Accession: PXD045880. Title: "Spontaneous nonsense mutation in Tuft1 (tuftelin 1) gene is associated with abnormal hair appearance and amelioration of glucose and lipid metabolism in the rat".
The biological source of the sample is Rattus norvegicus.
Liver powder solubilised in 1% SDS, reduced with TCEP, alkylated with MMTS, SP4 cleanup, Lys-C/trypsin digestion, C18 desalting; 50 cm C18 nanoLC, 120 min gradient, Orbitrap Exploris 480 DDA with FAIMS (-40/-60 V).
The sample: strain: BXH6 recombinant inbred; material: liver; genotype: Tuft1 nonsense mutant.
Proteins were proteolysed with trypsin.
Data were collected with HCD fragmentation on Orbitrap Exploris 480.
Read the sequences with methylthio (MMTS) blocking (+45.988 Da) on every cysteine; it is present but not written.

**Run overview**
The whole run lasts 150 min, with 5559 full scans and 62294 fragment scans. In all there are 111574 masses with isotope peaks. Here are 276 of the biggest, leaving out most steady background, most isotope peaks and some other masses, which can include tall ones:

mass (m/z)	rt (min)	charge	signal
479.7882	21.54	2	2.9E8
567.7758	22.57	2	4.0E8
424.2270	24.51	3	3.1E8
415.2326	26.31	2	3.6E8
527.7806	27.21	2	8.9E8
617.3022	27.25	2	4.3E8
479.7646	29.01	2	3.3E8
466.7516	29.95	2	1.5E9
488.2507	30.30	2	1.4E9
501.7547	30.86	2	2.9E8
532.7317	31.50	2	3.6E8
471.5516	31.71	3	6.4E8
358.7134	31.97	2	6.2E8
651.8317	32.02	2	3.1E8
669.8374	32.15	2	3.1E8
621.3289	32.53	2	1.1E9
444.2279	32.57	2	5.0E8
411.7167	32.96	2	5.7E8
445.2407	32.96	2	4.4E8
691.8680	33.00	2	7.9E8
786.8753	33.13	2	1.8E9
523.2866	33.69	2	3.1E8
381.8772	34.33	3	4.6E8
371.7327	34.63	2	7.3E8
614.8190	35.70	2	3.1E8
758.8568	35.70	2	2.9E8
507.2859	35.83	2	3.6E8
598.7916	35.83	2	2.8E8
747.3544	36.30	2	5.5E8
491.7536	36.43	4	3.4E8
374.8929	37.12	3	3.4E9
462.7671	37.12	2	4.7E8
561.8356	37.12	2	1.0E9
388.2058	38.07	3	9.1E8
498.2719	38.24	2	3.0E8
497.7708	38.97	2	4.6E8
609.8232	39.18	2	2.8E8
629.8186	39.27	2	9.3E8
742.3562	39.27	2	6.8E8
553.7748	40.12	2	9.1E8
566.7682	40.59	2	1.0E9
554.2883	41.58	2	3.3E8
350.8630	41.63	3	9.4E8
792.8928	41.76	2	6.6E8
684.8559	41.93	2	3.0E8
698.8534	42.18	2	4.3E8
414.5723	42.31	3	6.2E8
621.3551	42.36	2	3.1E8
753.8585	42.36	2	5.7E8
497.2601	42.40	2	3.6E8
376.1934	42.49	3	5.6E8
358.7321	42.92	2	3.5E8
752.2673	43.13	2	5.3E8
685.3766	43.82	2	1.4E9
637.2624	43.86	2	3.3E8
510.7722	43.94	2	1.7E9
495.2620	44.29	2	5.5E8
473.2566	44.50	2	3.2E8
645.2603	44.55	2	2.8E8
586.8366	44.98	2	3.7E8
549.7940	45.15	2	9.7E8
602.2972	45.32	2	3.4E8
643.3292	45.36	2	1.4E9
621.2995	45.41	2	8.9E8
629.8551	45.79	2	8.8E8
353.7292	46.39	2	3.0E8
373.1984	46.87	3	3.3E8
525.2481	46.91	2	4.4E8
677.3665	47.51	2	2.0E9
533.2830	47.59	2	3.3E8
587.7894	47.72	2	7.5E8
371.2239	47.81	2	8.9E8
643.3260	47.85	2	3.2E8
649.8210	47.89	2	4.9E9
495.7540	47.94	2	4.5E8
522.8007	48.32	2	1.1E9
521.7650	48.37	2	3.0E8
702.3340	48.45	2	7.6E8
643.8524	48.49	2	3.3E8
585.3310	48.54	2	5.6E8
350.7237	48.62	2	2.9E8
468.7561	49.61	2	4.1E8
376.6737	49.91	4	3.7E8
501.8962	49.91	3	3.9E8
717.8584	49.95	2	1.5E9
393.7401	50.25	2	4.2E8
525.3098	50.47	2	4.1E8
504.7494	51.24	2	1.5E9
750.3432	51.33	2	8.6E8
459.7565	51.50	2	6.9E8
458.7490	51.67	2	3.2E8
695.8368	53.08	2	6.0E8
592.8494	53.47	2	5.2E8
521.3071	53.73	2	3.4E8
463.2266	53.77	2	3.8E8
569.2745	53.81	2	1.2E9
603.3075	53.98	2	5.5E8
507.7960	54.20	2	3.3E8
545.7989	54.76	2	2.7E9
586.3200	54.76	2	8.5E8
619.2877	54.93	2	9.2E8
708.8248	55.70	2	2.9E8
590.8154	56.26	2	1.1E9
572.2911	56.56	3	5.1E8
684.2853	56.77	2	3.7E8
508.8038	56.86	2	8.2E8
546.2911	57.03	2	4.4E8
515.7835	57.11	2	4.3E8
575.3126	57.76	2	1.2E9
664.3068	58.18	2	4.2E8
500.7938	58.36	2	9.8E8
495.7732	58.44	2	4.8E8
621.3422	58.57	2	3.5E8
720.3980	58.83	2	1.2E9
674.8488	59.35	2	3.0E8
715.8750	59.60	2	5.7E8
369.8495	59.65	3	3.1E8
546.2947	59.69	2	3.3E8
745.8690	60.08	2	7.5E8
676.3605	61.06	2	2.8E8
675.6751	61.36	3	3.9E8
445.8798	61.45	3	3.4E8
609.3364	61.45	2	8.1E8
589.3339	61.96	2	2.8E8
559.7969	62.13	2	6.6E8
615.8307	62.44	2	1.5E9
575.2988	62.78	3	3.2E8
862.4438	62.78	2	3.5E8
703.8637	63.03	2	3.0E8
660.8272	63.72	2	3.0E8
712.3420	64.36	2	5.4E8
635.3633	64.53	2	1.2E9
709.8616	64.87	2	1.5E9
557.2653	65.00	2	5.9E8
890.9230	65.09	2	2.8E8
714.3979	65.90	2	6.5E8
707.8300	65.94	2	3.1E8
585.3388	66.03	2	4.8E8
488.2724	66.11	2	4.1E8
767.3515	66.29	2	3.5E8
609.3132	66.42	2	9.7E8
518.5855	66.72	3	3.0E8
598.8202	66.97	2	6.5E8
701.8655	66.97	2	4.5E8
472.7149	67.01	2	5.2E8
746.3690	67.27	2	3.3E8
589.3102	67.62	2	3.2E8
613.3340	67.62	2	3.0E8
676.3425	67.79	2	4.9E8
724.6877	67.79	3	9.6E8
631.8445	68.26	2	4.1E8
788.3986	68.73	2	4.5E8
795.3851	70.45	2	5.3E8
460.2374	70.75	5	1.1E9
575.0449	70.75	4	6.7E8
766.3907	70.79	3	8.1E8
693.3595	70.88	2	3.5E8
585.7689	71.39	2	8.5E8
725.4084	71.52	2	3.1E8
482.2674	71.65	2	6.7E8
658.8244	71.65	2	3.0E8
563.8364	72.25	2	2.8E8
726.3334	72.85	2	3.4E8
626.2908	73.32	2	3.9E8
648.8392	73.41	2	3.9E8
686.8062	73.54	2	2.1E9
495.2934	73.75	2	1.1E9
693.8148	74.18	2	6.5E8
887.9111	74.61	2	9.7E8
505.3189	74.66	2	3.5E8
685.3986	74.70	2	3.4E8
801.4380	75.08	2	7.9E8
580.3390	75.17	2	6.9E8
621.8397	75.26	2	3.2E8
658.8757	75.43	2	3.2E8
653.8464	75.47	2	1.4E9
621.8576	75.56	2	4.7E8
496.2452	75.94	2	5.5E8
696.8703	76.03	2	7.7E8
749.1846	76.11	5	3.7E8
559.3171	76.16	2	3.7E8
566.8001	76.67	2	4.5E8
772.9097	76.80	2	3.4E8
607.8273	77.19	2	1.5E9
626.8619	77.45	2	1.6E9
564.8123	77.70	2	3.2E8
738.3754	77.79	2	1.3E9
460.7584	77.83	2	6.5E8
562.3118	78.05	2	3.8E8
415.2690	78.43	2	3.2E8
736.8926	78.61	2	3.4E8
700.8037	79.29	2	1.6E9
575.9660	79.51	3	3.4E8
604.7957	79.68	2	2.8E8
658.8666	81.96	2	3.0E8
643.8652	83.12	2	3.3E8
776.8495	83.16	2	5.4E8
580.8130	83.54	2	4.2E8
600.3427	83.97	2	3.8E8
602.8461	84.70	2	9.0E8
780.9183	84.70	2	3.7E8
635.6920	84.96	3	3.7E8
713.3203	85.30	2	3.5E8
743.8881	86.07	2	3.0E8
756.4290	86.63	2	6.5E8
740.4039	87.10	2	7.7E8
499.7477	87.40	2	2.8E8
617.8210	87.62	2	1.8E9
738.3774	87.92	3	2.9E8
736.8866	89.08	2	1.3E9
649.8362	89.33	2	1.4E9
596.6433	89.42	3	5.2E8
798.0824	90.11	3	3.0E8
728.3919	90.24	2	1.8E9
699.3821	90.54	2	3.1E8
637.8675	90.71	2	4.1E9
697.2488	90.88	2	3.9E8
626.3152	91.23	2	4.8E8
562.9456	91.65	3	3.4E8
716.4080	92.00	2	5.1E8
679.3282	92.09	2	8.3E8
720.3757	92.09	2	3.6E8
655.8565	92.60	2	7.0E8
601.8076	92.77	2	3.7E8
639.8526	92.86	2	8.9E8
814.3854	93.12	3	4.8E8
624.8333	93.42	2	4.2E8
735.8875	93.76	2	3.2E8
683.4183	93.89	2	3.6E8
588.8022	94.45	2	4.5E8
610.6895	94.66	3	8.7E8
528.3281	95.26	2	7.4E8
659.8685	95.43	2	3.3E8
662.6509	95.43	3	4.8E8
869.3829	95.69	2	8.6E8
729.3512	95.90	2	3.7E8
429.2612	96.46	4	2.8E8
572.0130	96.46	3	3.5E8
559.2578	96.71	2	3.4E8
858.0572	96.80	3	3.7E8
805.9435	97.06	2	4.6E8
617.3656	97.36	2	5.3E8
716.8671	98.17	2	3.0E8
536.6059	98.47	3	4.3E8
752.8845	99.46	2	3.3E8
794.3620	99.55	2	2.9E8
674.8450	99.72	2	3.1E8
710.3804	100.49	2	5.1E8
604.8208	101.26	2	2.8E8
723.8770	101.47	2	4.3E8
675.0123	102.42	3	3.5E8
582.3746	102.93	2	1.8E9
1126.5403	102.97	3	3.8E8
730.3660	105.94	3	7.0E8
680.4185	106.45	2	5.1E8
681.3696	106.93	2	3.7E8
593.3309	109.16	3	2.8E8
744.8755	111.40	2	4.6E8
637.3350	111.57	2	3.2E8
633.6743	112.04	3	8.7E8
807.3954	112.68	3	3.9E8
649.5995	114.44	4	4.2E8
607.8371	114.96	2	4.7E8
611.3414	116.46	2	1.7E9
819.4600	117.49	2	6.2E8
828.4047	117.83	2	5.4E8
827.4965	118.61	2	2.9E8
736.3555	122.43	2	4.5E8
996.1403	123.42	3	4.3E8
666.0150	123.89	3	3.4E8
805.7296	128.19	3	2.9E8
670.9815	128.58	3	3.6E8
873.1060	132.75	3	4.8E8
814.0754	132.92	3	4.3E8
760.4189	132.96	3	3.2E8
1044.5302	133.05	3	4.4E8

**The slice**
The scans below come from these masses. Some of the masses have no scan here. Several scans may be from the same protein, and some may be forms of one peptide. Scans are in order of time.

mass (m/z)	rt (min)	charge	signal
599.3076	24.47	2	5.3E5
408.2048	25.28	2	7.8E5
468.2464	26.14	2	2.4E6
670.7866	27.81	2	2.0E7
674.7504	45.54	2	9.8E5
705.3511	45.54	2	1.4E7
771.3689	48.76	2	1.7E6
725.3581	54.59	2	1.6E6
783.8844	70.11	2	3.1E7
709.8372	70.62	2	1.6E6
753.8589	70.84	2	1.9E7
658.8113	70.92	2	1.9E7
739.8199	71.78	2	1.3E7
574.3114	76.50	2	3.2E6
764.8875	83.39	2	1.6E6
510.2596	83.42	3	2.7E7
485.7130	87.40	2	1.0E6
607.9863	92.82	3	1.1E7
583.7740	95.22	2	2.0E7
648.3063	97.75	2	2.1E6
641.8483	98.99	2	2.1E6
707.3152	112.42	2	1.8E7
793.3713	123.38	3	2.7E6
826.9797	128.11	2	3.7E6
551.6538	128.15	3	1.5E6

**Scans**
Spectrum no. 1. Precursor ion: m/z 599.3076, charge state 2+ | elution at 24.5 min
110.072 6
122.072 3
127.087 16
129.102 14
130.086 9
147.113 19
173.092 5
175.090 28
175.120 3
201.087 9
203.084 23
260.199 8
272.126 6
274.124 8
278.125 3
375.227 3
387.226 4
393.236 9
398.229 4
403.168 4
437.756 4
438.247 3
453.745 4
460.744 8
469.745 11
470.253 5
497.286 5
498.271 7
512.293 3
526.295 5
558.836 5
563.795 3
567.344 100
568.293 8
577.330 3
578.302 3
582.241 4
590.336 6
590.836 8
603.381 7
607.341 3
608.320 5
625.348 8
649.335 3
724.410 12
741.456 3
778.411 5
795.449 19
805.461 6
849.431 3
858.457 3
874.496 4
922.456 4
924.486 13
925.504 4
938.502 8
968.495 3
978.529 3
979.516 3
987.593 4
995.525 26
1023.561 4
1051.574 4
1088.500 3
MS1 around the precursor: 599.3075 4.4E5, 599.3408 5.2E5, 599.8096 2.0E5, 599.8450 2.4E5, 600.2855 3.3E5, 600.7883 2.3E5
Best hit: AMAEAVQNHVK (99%)
Source protein: Thioredoxin reductase 2, mitochondrial (Txnrd2, Q9Z0J5)
Peak identities: 147.113 (y1), 497.286 (y4), 625.348 (y5), 724.410 (y6), 795.449 (y7), 398.229 (y7²⁺), 924.486 (y8), 995.525 (y9), 498.271 (y9²⁺), 563.795 (y10²⁺), 203.084 (b2), 274.124 (b3), 403.168 (b4), 129.102 (y1-H2O), 130.086 (y1-NH3), 608.320 (y5-NH3), 778.411 (y7-NH3), 453.745 (y8-H2O²⁺), 175.090 (a2), 272.126 (internal AEA), 110.072 (imm. H)

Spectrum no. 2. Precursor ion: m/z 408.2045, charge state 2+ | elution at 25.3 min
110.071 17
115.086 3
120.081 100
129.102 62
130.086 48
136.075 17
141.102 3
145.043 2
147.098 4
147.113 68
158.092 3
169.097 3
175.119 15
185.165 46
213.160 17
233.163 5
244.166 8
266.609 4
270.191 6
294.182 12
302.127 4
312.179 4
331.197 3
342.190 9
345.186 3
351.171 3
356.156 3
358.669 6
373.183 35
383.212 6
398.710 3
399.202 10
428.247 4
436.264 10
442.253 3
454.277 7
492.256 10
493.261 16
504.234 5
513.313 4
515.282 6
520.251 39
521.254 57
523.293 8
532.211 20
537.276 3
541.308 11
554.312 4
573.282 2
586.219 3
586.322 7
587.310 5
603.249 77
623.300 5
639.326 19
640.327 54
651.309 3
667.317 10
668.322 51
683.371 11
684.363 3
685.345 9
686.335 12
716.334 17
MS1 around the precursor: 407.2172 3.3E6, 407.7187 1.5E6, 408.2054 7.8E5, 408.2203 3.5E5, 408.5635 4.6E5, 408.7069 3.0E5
Best hit: VLACAHR (99%)
Source protein: Integrin subunit alpha 9 (Itga9, D3ZN51)
Peak identities: 175.119 (y1), 312.179 (y2), 383.212 (y3), 532.211 (y4), 266.609 (y4²⁺), 603.249 (y5), 302.127 (y5²⁺), 716.334 (y6), 358.669 (y6²⁺), 213.160 (b2), 504.234 (b5), 158.092 (y1-NH3), 586.219 (y5-NH3), 185.165 (a2), 399.202 (precursor-H2O²⁺), 110.071 (imm. H)

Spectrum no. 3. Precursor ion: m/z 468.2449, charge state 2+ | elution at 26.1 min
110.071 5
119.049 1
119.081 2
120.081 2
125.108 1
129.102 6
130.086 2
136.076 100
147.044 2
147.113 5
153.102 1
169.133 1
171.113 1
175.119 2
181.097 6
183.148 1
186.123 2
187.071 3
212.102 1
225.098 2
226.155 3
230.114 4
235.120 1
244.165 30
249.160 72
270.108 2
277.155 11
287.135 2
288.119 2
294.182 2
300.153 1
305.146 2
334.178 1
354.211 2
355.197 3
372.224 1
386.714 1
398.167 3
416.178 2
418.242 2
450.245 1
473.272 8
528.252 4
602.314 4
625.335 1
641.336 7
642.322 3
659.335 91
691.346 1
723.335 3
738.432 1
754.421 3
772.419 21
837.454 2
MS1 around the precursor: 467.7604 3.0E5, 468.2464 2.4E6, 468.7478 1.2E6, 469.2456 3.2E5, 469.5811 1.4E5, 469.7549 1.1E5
Best hit: YLGETQPK (99%)
Source protein: Deoxynucleoside triphosphate triphosphohydrolase SAMHD1 (Samhd1, D3Z898)
Peak identities: 147.113 (y1), 244.165 (y2), 372.224 (y3), 473.272 (y4), 602.314 (y5), 659.335 (y6), 772.419 (y7), 386.714 (y7²⁺), 277.155 (b2), 334.178 (b3), 129.102 (y1-H2O), 130.086 (y1-NH3), 226.155 (y2-H2O), 354.211 (y3-H2O), 355.197 (y3-NH3), 249.160 (a2), 171.113 (internal LG), 187.071 (internal GE), 212.102 (internal TQ-H2O), 230.114 (internal TQ), 270.108 (internal GET-H2O), 288.119 (internal GET), 300.153 (internal LGE), 416.178 (internal GETQ), 136.076 (imm. Y)

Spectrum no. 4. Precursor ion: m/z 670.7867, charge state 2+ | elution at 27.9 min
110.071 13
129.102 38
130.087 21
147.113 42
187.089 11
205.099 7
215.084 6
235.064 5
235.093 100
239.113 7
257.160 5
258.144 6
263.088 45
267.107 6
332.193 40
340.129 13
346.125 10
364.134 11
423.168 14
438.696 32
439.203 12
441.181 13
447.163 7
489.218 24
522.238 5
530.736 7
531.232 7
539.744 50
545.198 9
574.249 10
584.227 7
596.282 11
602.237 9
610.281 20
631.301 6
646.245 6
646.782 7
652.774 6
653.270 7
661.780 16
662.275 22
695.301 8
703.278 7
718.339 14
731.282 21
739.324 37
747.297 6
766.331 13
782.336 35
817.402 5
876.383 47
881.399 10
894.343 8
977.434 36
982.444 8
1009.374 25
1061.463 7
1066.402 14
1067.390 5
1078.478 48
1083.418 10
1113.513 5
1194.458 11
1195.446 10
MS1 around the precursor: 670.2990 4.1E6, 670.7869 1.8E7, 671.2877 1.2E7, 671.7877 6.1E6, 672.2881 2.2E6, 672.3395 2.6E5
Best hit: CLTTHEYDGQK (99%)
Source protein: Flavin reductase (NADPH) (Blvrb, A0A8I5ZUN1)
Peak identities: 147.113 (y1), 332.193 (y3), 610.281 (y5), 739.324 (y6), 876.383 (y7), 438.696 (y7²⁺), 977.434 (y8), 489.218 (y8²⁺), 1078.478 (y9), 539.744 (y9²⁺), 596.282 (y10²⁺), 263.088 (b2), 364.134 (b3), 602.237 (b5), 731.282 (b6), 894.343 (b7), 1009.374 (b8), 1066.402 (b9), 1194.458 (b10), 129.102 (y1-H2O), 130.087 (y1-NH3), 257.160 (y2-H2O), 258.144 (y2-NH3), 1061.463 (y9-NH3), 530.736 (y9-H2O²⁺), 531.232 (y9-NH3²⁺), 346.125 (b3-H2O), 584.227 (b5-H2O), 235.093 (a2), 574.249 (a5), 661.780 (precursor-H2O²⁺), 662.275 (precursor-NH3²⁺), 239.113 (internal TH), 267.107 (internal HE), 545.198 (internal HEYD), 110.071 (imm. H)
Apparently also in the isolation window: EPMTVSSDQM(+15.99)AK/2 at m/z 670.30, with 695.301 (y6), 782.336 (y7), 881.399 (y8), 982.444 (y9)

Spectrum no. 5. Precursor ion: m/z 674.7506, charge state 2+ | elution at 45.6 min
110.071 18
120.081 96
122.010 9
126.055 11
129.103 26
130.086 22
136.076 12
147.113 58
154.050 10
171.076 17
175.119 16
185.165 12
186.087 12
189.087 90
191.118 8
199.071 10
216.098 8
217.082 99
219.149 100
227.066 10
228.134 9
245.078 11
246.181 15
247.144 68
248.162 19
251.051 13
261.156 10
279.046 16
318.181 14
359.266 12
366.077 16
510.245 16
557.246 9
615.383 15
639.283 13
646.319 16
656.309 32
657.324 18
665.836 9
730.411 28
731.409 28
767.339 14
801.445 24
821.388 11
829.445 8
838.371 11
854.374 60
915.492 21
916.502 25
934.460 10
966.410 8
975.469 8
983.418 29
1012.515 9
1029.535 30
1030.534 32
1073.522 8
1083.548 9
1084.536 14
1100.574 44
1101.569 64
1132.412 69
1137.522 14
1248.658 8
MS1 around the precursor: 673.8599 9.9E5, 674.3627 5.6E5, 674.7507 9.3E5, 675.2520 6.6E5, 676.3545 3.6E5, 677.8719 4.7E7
Best hit: SECESQECITK (99%)
Source protein: LanC like glutathione S-transferase 2 (Lancl2, A0ABK0LJ32)
Peak identities: 147.113 (y1), 248.162 (y2), 510.245 (y4), 639.283 (y5), 767.339 (y6), 854.374 (y7), 983.418 (y8), 1132.412 (y9), 217.082 (b2), 366.077 (b3), 129.103 (y1-H2O), 130.086 (y1-NH3), 199.071 (b2-H2O), 189.087 (a2)
Apparently also in the isolation window: VFANNADQQLVK/2 at m/z 673.86, with 246.181 (y2), 247.144 (b2), 318.181 (b3), 359.266 (y3), 615.383 (y5), 730.411 (y6), 801.445 (y7), 915.492 (y8), 1029.535 (y9), 1100.574 (y10)

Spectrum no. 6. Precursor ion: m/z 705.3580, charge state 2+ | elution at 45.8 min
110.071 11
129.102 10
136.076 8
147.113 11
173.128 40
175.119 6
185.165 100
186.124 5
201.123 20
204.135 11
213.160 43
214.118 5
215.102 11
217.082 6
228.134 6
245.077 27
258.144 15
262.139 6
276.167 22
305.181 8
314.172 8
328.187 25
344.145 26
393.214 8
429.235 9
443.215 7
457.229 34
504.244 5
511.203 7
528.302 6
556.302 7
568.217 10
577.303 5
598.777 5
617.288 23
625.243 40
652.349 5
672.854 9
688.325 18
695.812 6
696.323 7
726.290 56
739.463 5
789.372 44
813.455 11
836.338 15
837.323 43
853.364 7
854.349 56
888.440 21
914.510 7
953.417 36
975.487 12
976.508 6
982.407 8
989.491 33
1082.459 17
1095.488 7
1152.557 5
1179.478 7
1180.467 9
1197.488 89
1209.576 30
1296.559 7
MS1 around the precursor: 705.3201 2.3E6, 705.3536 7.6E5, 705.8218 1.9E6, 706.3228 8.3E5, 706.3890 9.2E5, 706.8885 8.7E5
Best hit: TVGYTVTAPEDTR (90%)
Source protein: Phosphomannomutase (Pmm2, B5DF46)
Peak identities: 175.119 (y1), 276.167 (y2), 617.288 (y5), 688.325 (y6), 789.372 (y7), 888.440 (y8), 989.491 (y9), 1152.557 (y10), 1209.576 (y11), 201.123 (b2), 258.144 (b3), 504.244 (b5-H2O), 173.128 (a2), 136.076 (imm. Y)

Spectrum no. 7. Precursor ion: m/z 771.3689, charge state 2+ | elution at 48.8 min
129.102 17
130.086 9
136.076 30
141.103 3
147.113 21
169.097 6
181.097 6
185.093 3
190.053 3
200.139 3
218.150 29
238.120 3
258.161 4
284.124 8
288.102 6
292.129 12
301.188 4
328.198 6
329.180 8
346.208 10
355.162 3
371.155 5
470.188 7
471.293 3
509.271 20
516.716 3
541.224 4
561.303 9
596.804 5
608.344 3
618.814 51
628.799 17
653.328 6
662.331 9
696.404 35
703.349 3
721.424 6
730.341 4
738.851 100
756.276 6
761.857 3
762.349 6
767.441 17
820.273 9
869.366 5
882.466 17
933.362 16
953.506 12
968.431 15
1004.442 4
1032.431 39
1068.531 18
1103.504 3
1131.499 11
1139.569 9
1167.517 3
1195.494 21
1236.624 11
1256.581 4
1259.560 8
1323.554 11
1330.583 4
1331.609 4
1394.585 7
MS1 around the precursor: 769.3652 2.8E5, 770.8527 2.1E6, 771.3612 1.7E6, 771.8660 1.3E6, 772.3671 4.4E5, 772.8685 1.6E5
Best hit: MSSPADADAPGAGLGPK (99%)
Source protein: Vav guanine nucleotide exchange factor 2 (Vav2, A0ABK0LN59)
Peak identities: 147.113 (y1), 301.188 (y3), 471.293 (y5), 696.404 (y8), 767.441 (y9), 882.466 (y10), 953.506 (y11), 1068.531 (y12), 1139.569 (y13), 1236.624 (y14), 618.814 (y14²⁺), 662.331 (y15²⁺), 129.102 (y1-H2O), 130.086 (y1-NH3), 653.328 (y15-H2O²⁺), 288.102 (b3-H2O), 284.124 (internal PAD), 355.162 (internal PADA), 371.155 (internal SPAD), 470.188 (internal PADAD), 541.224 (internal PADADA)

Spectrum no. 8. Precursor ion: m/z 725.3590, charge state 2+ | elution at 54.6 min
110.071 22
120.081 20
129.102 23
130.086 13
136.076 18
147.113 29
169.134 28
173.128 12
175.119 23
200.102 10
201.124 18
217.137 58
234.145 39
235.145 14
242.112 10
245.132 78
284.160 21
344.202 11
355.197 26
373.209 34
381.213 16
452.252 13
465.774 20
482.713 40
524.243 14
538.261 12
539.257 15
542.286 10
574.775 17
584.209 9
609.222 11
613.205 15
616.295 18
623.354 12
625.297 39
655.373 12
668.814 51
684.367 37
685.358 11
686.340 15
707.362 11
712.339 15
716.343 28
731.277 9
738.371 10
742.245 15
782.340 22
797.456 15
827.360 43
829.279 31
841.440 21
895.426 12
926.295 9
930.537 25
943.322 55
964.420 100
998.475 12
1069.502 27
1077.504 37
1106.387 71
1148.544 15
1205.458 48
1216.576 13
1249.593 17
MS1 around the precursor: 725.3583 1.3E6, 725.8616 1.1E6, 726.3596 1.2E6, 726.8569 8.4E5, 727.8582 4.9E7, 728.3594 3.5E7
Best hit: ISTAIHDMEAFSK (99%)
Source protein: Deoxynucleoside triphosphate triphosphohydrolase SAMHD1 (Samhd1, D3Z898)
Peak identities: 147.113 (y1), 234.145 (y2), 381.213 (y3), 452.252 (y4), 712.339 (y6), 827.360 (y7), 964.420 (y8), 482.713 (y8²⁺), 1077.504 (y9), 539.257 (y9²⁺), 1148.544 (y10), 574.775 (y10²⁺), 1249.593 (y11), 625.297 (y11²⁺), 668.814 (y12²⁺), 201.124 (b2), 373.209 (b4), 623.354 (b6), 738.371 (b7), 998.475 (b9), 1069.502 (b10), 1216.576 (b11), 129.102 (y1-H2O), 130.086 (y1-NH3), 616.295 (y11-H2O²⁺), 284.160 (b3-H2O), 355.197 (b4-H2O), 173.128 (a2), 716.343 (precursor-H2O²⁺), 110.071 (imm. H), 120.081 (imm. F)

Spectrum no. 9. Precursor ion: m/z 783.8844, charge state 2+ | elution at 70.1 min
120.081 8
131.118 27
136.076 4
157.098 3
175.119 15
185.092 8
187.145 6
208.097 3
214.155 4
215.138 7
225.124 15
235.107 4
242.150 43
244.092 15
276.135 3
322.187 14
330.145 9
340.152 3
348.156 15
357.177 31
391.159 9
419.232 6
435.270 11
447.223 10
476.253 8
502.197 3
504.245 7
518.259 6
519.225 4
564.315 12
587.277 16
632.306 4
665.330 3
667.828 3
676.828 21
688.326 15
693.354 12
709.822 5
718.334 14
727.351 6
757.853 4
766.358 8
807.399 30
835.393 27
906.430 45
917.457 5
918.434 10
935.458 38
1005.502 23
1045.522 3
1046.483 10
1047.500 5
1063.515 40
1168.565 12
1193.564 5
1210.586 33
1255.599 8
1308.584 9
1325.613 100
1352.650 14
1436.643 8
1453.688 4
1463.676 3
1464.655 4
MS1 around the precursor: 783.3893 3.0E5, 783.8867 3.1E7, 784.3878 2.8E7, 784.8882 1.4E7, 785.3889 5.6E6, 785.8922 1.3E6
Best hit: IQDFQQNEELFR (99%)
Source protein: Phytanoyl-CoA dioxygenase, peroxisomal (Phyh, P57093)
Peak identities: 175.119 (y1), 322.187 (y2), 435.270 (y3), 564.315 (y4), 693.354 (y5), 807.399 (y6), 935.458 (y7), 1063.515 (y8), 1210.586 (y9), 1325.613 (y10), 242.150 (b2), 357.177 (b3), 504.245 (b4), 632.306 (b5), 918.434 (y7-NH3), 1046.483 (y8-NH3), 1193.564 (y9-NH3), 1308.584 (y10-NH3), 1436.643 (y11-NH3), 718.334 (y11-H2O²⁺), 225.124 (b2-NH3), 340.152 (b3-NH3), 214.155 (a2), 476.253 (a4), 244.092 (internal QD), 276.135 (internal FQ), 391.159 (internal QDF), 120.081 (imm. F)

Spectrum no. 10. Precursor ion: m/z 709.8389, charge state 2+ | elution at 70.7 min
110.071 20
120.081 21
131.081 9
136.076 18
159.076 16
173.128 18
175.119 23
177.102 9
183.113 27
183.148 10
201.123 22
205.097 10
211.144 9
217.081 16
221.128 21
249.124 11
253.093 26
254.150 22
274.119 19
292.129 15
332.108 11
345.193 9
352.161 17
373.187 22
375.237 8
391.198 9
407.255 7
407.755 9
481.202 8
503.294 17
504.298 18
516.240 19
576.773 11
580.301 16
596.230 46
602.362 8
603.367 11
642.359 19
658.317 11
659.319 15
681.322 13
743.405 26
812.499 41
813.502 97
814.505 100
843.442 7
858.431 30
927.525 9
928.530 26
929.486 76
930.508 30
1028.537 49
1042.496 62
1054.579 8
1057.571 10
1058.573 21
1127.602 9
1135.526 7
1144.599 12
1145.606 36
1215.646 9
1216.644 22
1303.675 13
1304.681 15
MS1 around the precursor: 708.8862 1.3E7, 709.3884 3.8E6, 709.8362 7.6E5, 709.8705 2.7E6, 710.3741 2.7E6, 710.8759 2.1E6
Best hit: TFQPGSWVPEDR (90%)
Source protein: RGD1560158 (Predicted), isoform CRA_b (Ndufaf2, A6I5J8)
Peak identities: 175.119 (y1), 516.240 (y4), 1042.496 (y9), 659.319 (y11²⁺), 249.124 (b2), 576.773 (y10-H2O²⁺), 221.128 (a2), 120.081 (imm. F)
Apparently also in the isolation window: GFSVVADTPELQR/2 at m/z 709.87, with 205.097 (b2), 292.129 (b3), 391.198 (b4), 642.359 (y5), 743.405 (y6), 858.431 (y7), 1028.537 (y9), 1127.602 (y10)

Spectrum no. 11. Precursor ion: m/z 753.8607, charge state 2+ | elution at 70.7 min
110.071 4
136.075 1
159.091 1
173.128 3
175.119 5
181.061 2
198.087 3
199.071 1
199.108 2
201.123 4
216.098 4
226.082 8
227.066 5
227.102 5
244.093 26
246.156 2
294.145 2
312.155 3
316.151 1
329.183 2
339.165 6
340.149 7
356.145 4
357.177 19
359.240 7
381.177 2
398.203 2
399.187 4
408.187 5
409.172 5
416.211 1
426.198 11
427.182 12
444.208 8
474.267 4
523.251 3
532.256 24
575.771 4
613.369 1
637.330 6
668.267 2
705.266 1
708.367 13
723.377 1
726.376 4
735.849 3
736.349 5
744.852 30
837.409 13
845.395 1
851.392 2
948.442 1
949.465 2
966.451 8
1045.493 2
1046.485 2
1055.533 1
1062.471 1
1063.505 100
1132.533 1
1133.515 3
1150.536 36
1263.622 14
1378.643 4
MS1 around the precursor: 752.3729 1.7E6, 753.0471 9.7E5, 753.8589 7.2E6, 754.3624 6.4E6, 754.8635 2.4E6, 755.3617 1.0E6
Best hit: QDLSPEEAYDLAR (99%)
Source protein: Proteasome subunit beta type-8 (Psmb8, P28064)
Peak identities: 175.119 (y1), 246.156 (y2), 359.240 (y3), 474.267 (y4), 637.330 (y5), 708.367 (y6), 837.409 (y7), 966.451 (y8), 1063.505 (y9), 532.256 (y9²⁺), 1150.536 (y10), 575.771 (y10²⁺), 1263.622 (y11), 1378.643 (y12), 244.093 (b2), 357.177 (b3), 444.208 (b4), 948.442 (y8-H2O), 1045.493 (y9-H2O), 1046.485 (y9-NH3), 1132.533 (y10-H2O), 1133.515 (y10-NH3), 226.082 (b2-H2O), 227.066 (b2-NH3), 339.165 (b3-H2O), 340.149 (b3-NH3), 426.198 (b4-H2O), 427.182 (b4-NH3), 523.251 (b5-H2O), 216.098 (a2), 329.183 (a3), 416.211 (a4), 744.852 (precursor-H2O²⁺), 173.128 (internal LS-CO), 199.108 (internal PE-CO), 201.123 (internal LS), 227.102 (internal PE), 316.151 (internal DLS), 356.145 (internal PEE), 136.075 (imm. Y)

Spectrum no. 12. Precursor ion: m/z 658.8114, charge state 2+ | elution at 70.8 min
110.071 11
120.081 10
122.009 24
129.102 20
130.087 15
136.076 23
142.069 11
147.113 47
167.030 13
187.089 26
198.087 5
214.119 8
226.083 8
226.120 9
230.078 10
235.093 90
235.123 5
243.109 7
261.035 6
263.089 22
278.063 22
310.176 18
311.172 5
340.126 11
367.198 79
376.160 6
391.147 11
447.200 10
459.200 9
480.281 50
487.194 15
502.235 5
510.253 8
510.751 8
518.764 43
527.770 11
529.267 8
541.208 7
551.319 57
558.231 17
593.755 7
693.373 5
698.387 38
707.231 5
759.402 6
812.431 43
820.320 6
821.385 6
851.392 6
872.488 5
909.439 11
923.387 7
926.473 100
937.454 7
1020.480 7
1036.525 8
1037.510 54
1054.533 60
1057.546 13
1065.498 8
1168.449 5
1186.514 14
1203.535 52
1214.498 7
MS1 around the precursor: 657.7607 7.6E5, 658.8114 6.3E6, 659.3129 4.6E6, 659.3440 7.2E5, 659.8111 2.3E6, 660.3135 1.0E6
Best hit: LCQNNFALGYK (99%)
Source protein: Non-selective voltage-gated ion channel VDAC3 (Vdac3, Q9R1Z0)
Peak identities: 147.113 (y1), 310.176 (y2), 367.198 (y3), 480.281 (y4), 551.319 (y5), 698.387 (y6), 812.431 (y7), 926.473 (y8), 1054.533 (y9), 527.770 (y9²⁺), 1203.535 (y10), 263.089 (b2), 391.147 (b3), 129.102 (y1-H2O), 130.087 (y1-NH3), 909.439 (y8-NH3), 1037.510 (y9-NH3), 593.755 (y10-NH3²⁺), 820.320 (b7-NH3), 235.093 (a2), 243.109 (internal QN), 278.063 (internal CQ), 376.160 (internal NNF), 447.200 (internal NNFA), 120.081 (imm. F), 136.076 (imm. Y)

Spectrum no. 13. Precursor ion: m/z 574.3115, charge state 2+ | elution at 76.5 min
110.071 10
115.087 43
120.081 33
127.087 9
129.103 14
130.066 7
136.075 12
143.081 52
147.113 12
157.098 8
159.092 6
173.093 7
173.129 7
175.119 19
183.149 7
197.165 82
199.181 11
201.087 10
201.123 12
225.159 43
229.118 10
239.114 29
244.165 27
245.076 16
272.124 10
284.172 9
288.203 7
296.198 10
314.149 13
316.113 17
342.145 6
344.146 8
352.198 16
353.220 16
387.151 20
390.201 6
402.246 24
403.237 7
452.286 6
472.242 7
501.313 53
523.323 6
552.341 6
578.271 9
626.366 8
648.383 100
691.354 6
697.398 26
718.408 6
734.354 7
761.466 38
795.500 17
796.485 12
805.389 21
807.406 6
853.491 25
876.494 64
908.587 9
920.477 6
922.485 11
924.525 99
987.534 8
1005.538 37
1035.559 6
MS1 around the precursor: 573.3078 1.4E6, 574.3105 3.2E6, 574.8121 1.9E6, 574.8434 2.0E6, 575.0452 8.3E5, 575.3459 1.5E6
Best hit: AAEDLFVNIR (99%)
Source protein: Nck-associated protein 1 (Nckap1, P55161)
Peak identities: 175.119 (y1), 288.203 (y2), 402.246 (y3), 501.313 (y4), 648.383 (y5), 761.466 (y6), 876.494 (y7), 1005.538 (y8), 143.081 (b2), 272.124 (b3), 387.151 (b4), 987.534 (y8-H2O), 115.087 (a2), 173.093 (internal AE-CO), 201.087 (internal AE), 201.123 (internal DL-CO), 229.118 (internal DL), 245.076 (internal ED), 316.113 (internal AED), 120.081 (imm. F)

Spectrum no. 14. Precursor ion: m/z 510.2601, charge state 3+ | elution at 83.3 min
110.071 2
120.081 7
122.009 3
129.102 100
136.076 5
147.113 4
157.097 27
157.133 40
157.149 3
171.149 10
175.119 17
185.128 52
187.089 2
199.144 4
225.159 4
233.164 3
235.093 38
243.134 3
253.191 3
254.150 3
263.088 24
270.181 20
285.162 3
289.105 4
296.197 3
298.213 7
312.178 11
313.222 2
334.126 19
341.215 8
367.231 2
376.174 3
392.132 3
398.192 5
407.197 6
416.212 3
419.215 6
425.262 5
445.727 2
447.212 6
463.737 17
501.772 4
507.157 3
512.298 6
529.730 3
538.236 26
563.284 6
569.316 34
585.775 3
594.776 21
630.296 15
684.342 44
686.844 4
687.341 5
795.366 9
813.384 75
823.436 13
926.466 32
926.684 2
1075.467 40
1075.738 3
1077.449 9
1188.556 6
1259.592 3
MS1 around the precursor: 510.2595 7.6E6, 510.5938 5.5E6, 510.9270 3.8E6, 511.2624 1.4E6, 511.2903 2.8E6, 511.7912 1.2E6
Best hit: GVIALCIEDGSIHR (99%)
Source protein: Succinate dehydrogenase [ubiquinone] flavoprotein subunit, mitochondrial (Sdha, Q920L2)
Peak identities: 175.119 (y1), 312.178 (y2), 425.262 (y3), 512.298 (y4), 569.316 (y5), 285.162 (y5²⁺), 684.342 (y6), 813.384 (y7), 407.197 (y7²⁺), 926.466 (y8), 463.737 (y8²⁺), 1075.467 (y9), 538.236 (y9²⁺), 1188.556 (y10), 594.776 (y10²⁺), 1259.592 (y11), 630.296 (y11²⁺), 686.844 (y12²⁺), 157.097 (b2), 270.181 (b3), 341.215 (b4), 398.192 (y7-H2O²⁺), 585.775 (y10-H2O²⁺), 129.102 (a2), 313.222 (a4), 157.133 (internal IA-CO), 185.128 (internal IA), 235.093 (internal LC-CO), 243.134 (internal IE), 263.088 (internal LC), 298.213 (internal IAL), 334.126 (internal ALC), 376.174 (internal LCI), 392.132 (internal CIE), 447.212 (internal IALC), 507.157 (internal CIED), 110.071 (imm. H), 687.341 (y12²⁺ 13C)

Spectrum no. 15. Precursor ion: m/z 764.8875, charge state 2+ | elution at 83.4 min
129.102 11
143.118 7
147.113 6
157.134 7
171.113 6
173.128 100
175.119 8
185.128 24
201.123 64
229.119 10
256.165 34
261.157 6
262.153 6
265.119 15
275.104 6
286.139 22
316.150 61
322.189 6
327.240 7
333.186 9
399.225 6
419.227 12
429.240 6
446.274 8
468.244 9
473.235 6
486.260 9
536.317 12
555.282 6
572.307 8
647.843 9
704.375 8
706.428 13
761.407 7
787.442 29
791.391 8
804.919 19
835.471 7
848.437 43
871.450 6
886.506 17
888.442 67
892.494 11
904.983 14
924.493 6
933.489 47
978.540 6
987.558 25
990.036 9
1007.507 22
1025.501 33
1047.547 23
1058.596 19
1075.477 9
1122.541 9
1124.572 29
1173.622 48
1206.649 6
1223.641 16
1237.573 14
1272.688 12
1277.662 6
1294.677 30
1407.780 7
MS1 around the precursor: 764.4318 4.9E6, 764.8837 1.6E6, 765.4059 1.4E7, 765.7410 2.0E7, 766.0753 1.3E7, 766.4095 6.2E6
Best hit: GVIALCIEDGSIHR (60%)
Source protein: Succinate dehydrogenase [ubiquinone] flavoprotein subunit, mitochondrial (Sdha, Q920L2), if the peptide is right
Peak identities: 175.119 (y1), 1075.477 (y9), 129.102 (a2)
Apparently also in the isolation window: LAAVDATVNQVLASR/2 at m/z 764.43, with 185.128 (b2), 256.165 (b3), 262.153 (y2), 333.186 (y3), 446.274 (y4), 787.442 (y7), 886.506 (y8), 987.558 (y9), 1058.596 (y10), 1173.622 (y11), 1272.688 (y12)

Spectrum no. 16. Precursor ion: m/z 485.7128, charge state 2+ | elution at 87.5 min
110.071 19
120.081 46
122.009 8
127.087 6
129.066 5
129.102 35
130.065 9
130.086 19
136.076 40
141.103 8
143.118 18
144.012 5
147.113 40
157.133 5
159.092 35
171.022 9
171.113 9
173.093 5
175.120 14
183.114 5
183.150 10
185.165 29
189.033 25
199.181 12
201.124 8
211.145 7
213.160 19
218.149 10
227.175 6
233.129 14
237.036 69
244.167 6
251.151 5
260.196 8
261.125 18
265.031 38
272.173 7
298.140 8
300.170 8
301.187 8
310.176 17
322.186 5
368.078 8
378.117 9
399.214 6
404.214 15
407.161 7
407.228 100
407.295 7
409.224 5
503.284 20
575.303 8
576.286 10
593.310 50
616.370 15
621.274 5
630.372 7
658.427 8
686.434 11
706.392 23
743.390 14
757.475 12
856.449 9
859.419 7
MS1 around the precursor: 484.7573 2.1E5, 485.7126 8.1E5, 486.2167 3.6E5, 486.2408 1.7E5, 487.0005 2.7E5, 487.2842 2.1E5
Best hit: DCLWPYK (99%)
Source protein: Deoxynucleoside triphosphate triphosphohydrolase SAMHD1 (Samhd1, D3Z898)
Peak identities: 147.113 (y1), 310.176 (y2), 407.228 (y3), 593.310 (y4), 706.392 (y5), 265.031 (b2), 378.117 (b3), 129.102 (y1-H2O), 130.086 (y1-NH3), 576.286 (y4-NH3), 237.036 (a2), 233.129 (internal PY-CO), 261.125 (internal PY), 272.173 (internal LW-CO), 300.170 (internal LW), 136.076 (imm. Y), 159.092 (imm. W)

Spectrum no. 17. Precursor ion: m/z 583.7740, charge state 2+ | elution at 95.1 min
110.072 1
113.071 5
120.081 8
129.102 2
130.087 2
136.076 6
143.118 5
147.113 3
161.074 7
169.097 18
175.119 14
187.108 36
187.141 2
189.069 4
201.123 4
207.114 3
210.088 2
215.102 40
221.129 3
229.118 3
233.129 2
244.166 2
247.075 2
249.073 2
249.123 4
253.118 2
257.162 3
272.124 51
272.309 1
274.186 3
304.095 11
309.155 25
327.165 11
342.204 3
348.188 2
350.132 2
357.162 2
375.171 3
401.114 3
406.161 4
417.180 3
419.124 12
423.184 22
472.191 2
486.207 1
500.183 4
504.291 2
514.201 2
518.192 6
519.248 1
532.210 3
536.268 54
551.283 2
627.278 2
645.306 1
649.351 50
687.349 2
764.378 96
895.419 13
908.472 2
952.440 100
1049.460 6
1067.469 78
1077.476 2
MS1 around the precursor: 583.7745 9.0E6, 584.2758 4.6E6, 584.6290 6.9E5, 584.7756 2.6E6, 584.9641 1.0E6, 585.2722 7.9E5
Best hit: VDGMDILCVR (99%)
Source protein: Pyruvate dehydrogenase E1 component subunit alpha, somatic form, mitochondrial (Pdha1, P26284)
Peak identities: 175.119 (y1), 274.186 (y2), 423.184 (y3), 536.268 (y4), 649.351 (y5), 764.378 (y6), 895.419 (y7), 952.440 (y8), 1067.469 (y9), 215.102 (b2), 272.124 (b3), 518.192 (b5), 257.162 (y2-NH3), 406.161 (y3-NH3), 1049.460 (y9-H2O), 500.183 (b5-H2O), 187.108 (a2), 161.074 (internal GM-CO), 189.069 (internal GM), 201.123 (internal DI-CO), 229.118 (internal DI), 247.075 (internal MD), 249.073 (internal CV), 304.095 (internal DGM), 342.204 (internal DIL), 417.180 (internal GMDI), 419.124 (internal DGMD)

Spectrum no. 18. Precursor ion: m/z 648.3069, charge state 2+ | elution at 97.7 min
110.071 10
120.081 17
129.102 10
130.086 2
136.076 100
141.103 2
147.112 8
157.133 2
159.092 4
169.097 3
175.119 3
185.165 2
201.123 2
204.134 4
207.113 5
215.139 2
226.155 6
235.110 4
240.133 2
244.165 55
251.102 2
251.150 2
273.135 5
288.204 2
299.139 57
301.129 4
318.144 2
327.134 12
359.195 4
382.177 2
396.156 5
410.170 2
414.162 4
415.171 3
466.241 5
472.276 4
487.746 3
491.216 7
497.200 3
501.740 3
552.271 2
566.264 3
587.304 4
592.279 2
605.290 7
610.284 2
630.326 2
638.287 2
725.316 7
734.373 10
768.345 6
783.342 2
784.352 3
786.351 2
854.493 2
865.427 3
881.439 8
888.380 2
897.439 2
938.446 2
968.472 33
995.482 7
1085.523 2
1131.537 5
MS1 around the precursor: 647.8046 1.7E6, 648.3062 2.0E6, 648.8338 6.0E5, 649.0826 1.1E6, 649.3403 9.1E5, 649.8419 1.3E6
Best hit: YYSFFDLDPK as its M+1 isotope (90%) / NWNLYPACLR (5%)
The fragments do not clearly separate these candidates.
Source protein: FERM domain containing kindlin 3 (Fermt3, B2GVB9)
Peak identities under the best match: 147.112 (y1), 244.165 (y2), 359.195 (y3), 472.276 (y4), 587.304 (y5), 734.373 (y6), 881.439 (y7), 968.472 (y8), 1131.537 (y9), 327.134 (b2), 414.162 (b3), 129.102 (y1-H2O), 130.086 (y1-NH3), 226.155 (y2-H2O), 396.156 (b3-H2O), 299.139 (a2), 207.113 (internal SF-CO), 235.110 (internal SF), 251.102 (internal YS), 382.177 (internal SFF), 410.170 (internal FFD), 491.216 (internal FDLD), 497.200 (internal SFFD), 120.081 (imm. F), 136.076 (imm. Y)

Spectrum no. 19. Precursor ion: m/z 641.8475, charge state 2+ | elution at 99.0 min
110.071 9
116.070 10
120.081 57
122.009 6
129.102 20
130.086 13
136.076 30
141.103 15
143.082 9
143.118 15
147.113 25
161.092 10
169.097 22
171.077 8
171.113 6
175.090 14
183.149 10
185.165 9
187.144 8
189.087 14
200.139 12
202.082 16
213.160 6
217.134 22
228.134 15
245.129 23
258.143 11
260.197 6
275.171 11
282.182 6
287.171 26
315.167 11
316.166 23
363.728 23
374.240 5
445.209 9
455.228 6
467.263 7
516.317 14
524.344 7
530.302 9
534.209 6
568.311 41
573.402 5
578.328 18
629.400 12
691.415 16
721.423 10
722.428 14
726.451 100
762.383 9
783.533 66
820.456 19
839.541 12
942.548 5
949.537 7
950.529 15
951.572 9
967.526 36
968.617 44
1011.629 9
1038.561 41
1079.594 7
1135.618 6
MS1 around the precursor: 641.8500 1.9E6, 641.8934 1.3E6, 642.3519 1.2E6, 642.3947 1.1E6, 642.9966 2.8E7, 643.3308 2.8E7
Best hit: FPAFELGFVQK (99%)
Source protein: LanC like glutathione S-transferase 2 (Lancl2, A0ABK0LJ32)
Peak identities: 147.113 (y1), 275.171 (y2), 374.240 (y3), 578.328 (y5), 691.415 (y6), 820.456 (y7), 967.526 (y8), 1038.561 (y9), 1135.618 (y10), 568.311 (y10²⁺), 245.129 (b2), 316.166 (b3), 762.383 (b7), 129.102 (y1-H2O), 130.086 (y1-NH3), 258.143 (y2-NH3), 217.134 (a2), 445.209 (internal PAFE), 120.081 (imm. F)

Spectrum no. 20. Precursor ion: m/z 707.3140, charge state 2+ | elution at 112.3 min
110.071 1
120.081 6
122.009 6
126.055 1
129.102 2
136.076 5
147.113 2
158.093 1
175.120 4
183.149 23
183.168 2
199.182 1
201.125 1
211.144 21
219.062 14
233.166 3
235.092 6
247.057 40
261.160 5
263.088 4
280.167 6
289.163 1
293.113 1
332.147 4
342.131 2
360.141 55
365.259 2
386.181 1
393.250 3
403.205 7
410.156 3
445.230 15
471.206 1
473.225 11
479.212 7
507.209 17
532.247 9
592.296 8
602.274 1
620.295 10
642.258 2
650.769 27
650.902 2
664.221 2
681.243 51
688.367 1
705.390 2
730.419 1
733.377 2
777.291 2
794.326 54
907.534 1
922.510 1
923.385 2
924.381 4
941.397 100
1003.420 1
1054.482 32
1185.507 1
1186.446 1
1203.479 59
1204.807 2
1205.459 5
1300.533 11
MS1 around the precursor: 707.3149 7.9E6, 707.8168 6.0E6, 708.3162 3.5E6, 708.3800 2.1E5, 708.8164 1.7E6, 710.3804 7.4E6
Best hit: LPCIFICENNR (99%)
Source protein: Pyruvate dehydrogenase E1 component subunit alpha, somatic form, mitochondrial (Pdha1, P26284)
Peak identities: 175.120 (y1), 289.163 (y2), 403.205 (y3), 532.247 (y4), 681.243 (y5), 794.326 (y6), 941.397 (y7), 471.206 (y7²⁺), 1054.482 (y8), 1203.479 (y9), 1300.533 (y10), 650.769 (y10²⁺), 211.144 (b2), 360.141 (b3), 473.225 (b4), 620.295 (b5), 733.377 (b6), 158.093 (y1-NH3), 386.181 (y3-NH3), 664.221 (y5-NH3), 923.385 (y7-H2O), 1186.446 (y9-NH3), 642.258 (y10-NH3²⁺), 342.131 (b3-H2O), 183.149 (a2), 332.147 (a3), 445.230 (a4), 592.296 (a5), 219.062 (internal PC-CO), 233.166 (internal IF-CO), 235.092 (internal CI-CO), 247.057 (internal PC), 261.160 (internal IF), 263.088 (internal CI), 410.156 (internal CIF), 507.209 (internal PCIF), 120.081 (imm. F)

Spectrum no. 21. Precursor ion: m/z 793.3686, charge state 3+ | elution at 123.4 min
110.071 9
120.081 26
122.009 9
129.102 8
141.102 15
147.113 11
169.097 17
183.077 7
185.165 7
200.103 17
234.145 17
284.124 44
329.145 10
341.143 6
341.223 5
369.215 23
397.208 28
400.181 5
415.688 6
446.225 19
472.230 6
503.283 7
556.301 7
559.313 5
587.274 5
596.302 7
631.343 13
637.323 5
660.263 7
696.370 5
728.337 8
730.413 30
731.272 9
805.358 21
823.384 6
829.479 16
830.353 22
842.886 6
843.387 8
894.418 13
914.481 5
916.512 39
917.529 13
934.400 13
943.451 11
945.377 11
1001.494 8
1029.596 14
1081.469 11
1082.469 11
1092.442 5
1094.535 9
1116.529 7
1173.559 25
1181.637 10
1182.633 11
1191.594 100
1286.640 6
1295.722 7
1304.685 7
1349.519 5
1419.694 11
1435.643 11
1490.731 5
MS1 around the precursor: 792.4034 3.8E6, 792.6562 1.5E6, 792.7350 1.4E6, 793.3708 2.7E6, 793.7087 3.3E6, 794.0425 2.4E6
Best hit: AQEACGPLEMDSALSVVQNLEK (90%)
Source protein: Talin 1 (Tln1, G3V852)
Peak identities: 147.113 (y1), 503.283 (y4), 631.343 (y5), 730.413 (y6), 829.479 (y7), 916.512 (y8), 1029.596 (y9), 200.103 (b2), 329.145 (b3), 400.181 (b4), 945.377 (b9), 1349.519 (b13), 129.102 (y1-H2O), 183.077 (b2-NH3), 397.208 (internal GPLE)

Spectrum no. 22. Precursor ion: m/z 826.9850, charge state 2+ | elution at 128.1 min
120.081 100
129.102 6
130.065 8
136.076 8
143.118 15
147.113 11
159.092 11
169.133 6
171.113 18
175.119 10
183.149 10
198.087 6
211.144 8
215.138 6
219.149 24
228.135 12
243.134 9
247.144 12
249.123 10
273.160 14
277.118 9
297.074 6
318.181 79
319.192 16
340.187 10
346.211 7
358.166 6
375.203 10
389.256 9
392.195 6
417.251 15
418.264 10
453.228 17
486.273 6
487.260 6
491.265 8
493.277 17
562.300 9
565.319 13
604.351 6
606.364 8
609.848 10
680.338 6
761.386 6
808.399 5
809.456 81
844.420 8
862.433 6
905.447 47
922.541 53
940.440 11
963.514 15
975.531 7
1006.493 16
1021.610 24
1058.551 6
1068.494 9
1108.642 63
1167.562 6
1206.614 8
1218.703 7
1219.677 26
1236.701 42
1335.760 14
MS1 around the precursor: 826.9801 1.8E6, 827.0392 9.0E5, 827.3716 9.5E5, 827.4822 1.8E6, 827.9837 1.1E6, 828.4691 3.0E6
Best hit: GIFVQSVLPFFVATK (90%)
Source protein: Very-long-chain 3-oxoacyl-CoA reductase (Hsd17b12, Q6P7R8)
Peak identities: 147.113 (y1), 418.264 (y4), 809.456 (y7), 922.541 (y8), 1021.610 (y9), 1108.642 (y10), 1236.701 (y11), 1335.760 (y12), 171.113 (b2), 318.181 (b3), 417.251 (b4), 129.102 (y1-H2O), 1218.703 (y11-H2O), 1219.677 (y11-NH3), 609.848 (y11-H2O²⁺), 143.118 (a2), 389.256 (a4), 183.149 (internal LP-CO), 211.144 (internal LP), 219.149 (internal FV-CO), 228.135 (internal VQ), 247.144 (internal FV), 375.203 (internal FVQ), 392.195 (internal PFF), 491.265 (internal PFFV), 562.300 (internal PFFVA), 120.081 (imm. F)

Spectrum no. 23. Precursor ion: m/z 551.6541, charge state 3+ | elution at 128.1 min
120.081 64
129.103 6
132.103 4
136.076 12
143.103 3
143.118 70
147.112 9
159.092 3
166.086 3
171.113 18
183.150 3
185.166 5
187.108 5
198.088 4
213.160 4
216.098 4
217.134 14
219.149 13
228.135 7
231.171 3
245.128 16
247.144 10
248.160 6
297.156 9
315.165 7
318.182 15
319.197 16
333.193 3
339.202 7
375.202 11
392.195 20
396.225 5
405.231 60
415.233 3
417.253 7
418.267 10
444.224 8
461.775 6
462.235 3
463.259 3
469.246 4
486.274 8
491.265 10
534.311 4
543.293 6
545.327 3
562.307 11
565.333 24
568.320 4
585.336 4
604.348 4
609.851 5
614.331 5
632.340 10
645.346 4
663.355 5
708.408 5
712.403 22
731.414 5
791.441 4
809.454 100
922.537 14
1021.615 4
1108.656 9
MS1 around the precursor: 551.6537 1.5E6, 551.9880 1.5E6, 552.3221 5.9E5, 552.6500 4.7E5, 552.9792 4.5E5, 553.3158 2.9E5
Same neutral mass as scan 22, in a different charge state and at about the same time. Shared peaks include that scan's b3, b4, y1, y4, y7, y8, y9 and y10.
Best hit: GIFVQSVLPFFVATK (99%)
Source protein: Very-long-chain 3-oxoacyl-CoA reductase (Hsd17b12, Q6P7R8)
Peak identities: 147.112 (y1), 248.160 (y2), 319.197 (y3), 418.267 (y4), 565.333 (y5), 712.403 (y6), 809.454 (y7), 405.231 (y7²⁺), 922.537 (y8), 461.775 (y8²⁺), 1021.615 (y9), 1108.656 (y10), 171.113 (b2), 318.182 (b3), 417.253 (b4), 632.340 (b6), 731.414 (b7), 129.103 (y1-H2O), 791.441 (y7-H2O), 396.225 (y7-H2O²⁺), 609.851 (y11-H2O²⁺), 614.331 (b6-H2O), 143.118 (a2), 604.348 (a6), 185.166 (internal VL-CO), 187.108 (internal SV), 198.088 (internal QS-H2O), 213.160 (internal VL), 216.098 (internal QS), 217.134 (internal PF-CO), 219.149 (internal FV-CO), 228.135 (internal VQ), 245.128 (internal PF), 247.144 (internal FV), 297.156 (internal VQS-H2O), 315.165 (internal VQS), 375.202 (internal FVQ), 392.195 (internal PFF), 462.235 (internal FVQS), 491.265 (internal PFFV), 120.081 (imm. F)

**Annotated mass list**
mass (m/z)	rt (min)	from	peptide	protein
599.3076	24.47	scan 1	AMAEAVQNHVK	Txnrd2
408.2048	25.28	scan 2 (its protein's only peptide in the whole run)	VLACAHR	Itga9 (rests on one peptide)
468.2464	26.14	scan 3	YLGETQPK	Samhd1
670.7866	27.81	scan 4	CLTTHEYDGQK	Blvrb
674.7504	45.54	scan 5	SECESQECITK	Lancl2
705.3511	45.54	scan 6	TVGYTVTAPEDTR	Pmm2
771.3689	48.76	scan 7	MSSPADADAPGAGLGPK	Vav2
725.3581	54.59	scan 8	ISTAIHDMEAFSK	Samhd1
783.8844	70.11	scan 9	IQDFQQNEELFR	Phyh
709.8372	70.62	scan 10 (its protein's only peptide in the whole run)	TFQPGSWVPEDR	Ndufaf2 (rests on one peptide)
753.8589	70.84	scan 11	QDLSPEEAYDLAR	Psmb8
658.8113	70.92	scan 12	LCQNNFALGYK	Vdac3
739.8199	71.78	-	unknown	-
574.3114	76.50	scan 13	AAEDLFVNIR	Nckap1
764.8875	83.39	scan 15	GVIALCIEDGSIHR (uncertain)	Sdha, if the peptide is right
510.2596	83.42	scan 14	GVIALCIEDGSIHR	Sdha
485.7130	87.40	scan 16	DCLWPYK	Samhd1
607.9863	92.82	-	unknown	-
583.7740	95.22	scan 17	VDGMDILCVR	Pdha1
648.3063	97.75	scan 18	YYSFFDLDPK as its M+1 isotope	Fermt3
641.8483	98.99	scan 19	FPAFELGFVQK	Lancl2
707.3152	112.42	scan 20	LPCIFICENNR	Pdha1
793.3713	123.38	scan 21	AQEACGPLEMDSALSVVQNLEK	Tln1
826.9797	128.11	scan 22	GIFVQSVLPFFVATK	Hsd17b12
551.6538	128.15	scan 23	GIFVQSVLPFFVATK	Hsd17b12

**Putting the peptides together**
- Scans 3, 8 and 16: 3 peptides of Deoxynucleoside triphosphate triphosphohydrolase SAMHD1 (Samhd1, D3Z898). These scans cover residues 281-287, 414-426 and 461-468 of its 620 residues.
- Scans 5 and 19: 2 peptides of LanC like glutathione S-transferase 2 (Lancl2, A0ABK0LJ32). These scans cover residues 231-241 and 503-513 of its 514 residues.
- Scans 17 and 20: 2 peptides of Pyruvate dehydrogenase E1 component subunit alpha, somatic form, mitochondrial (Pdha1, P26284). These scans cover residues 216-226 and 254-263 of its 390 residues.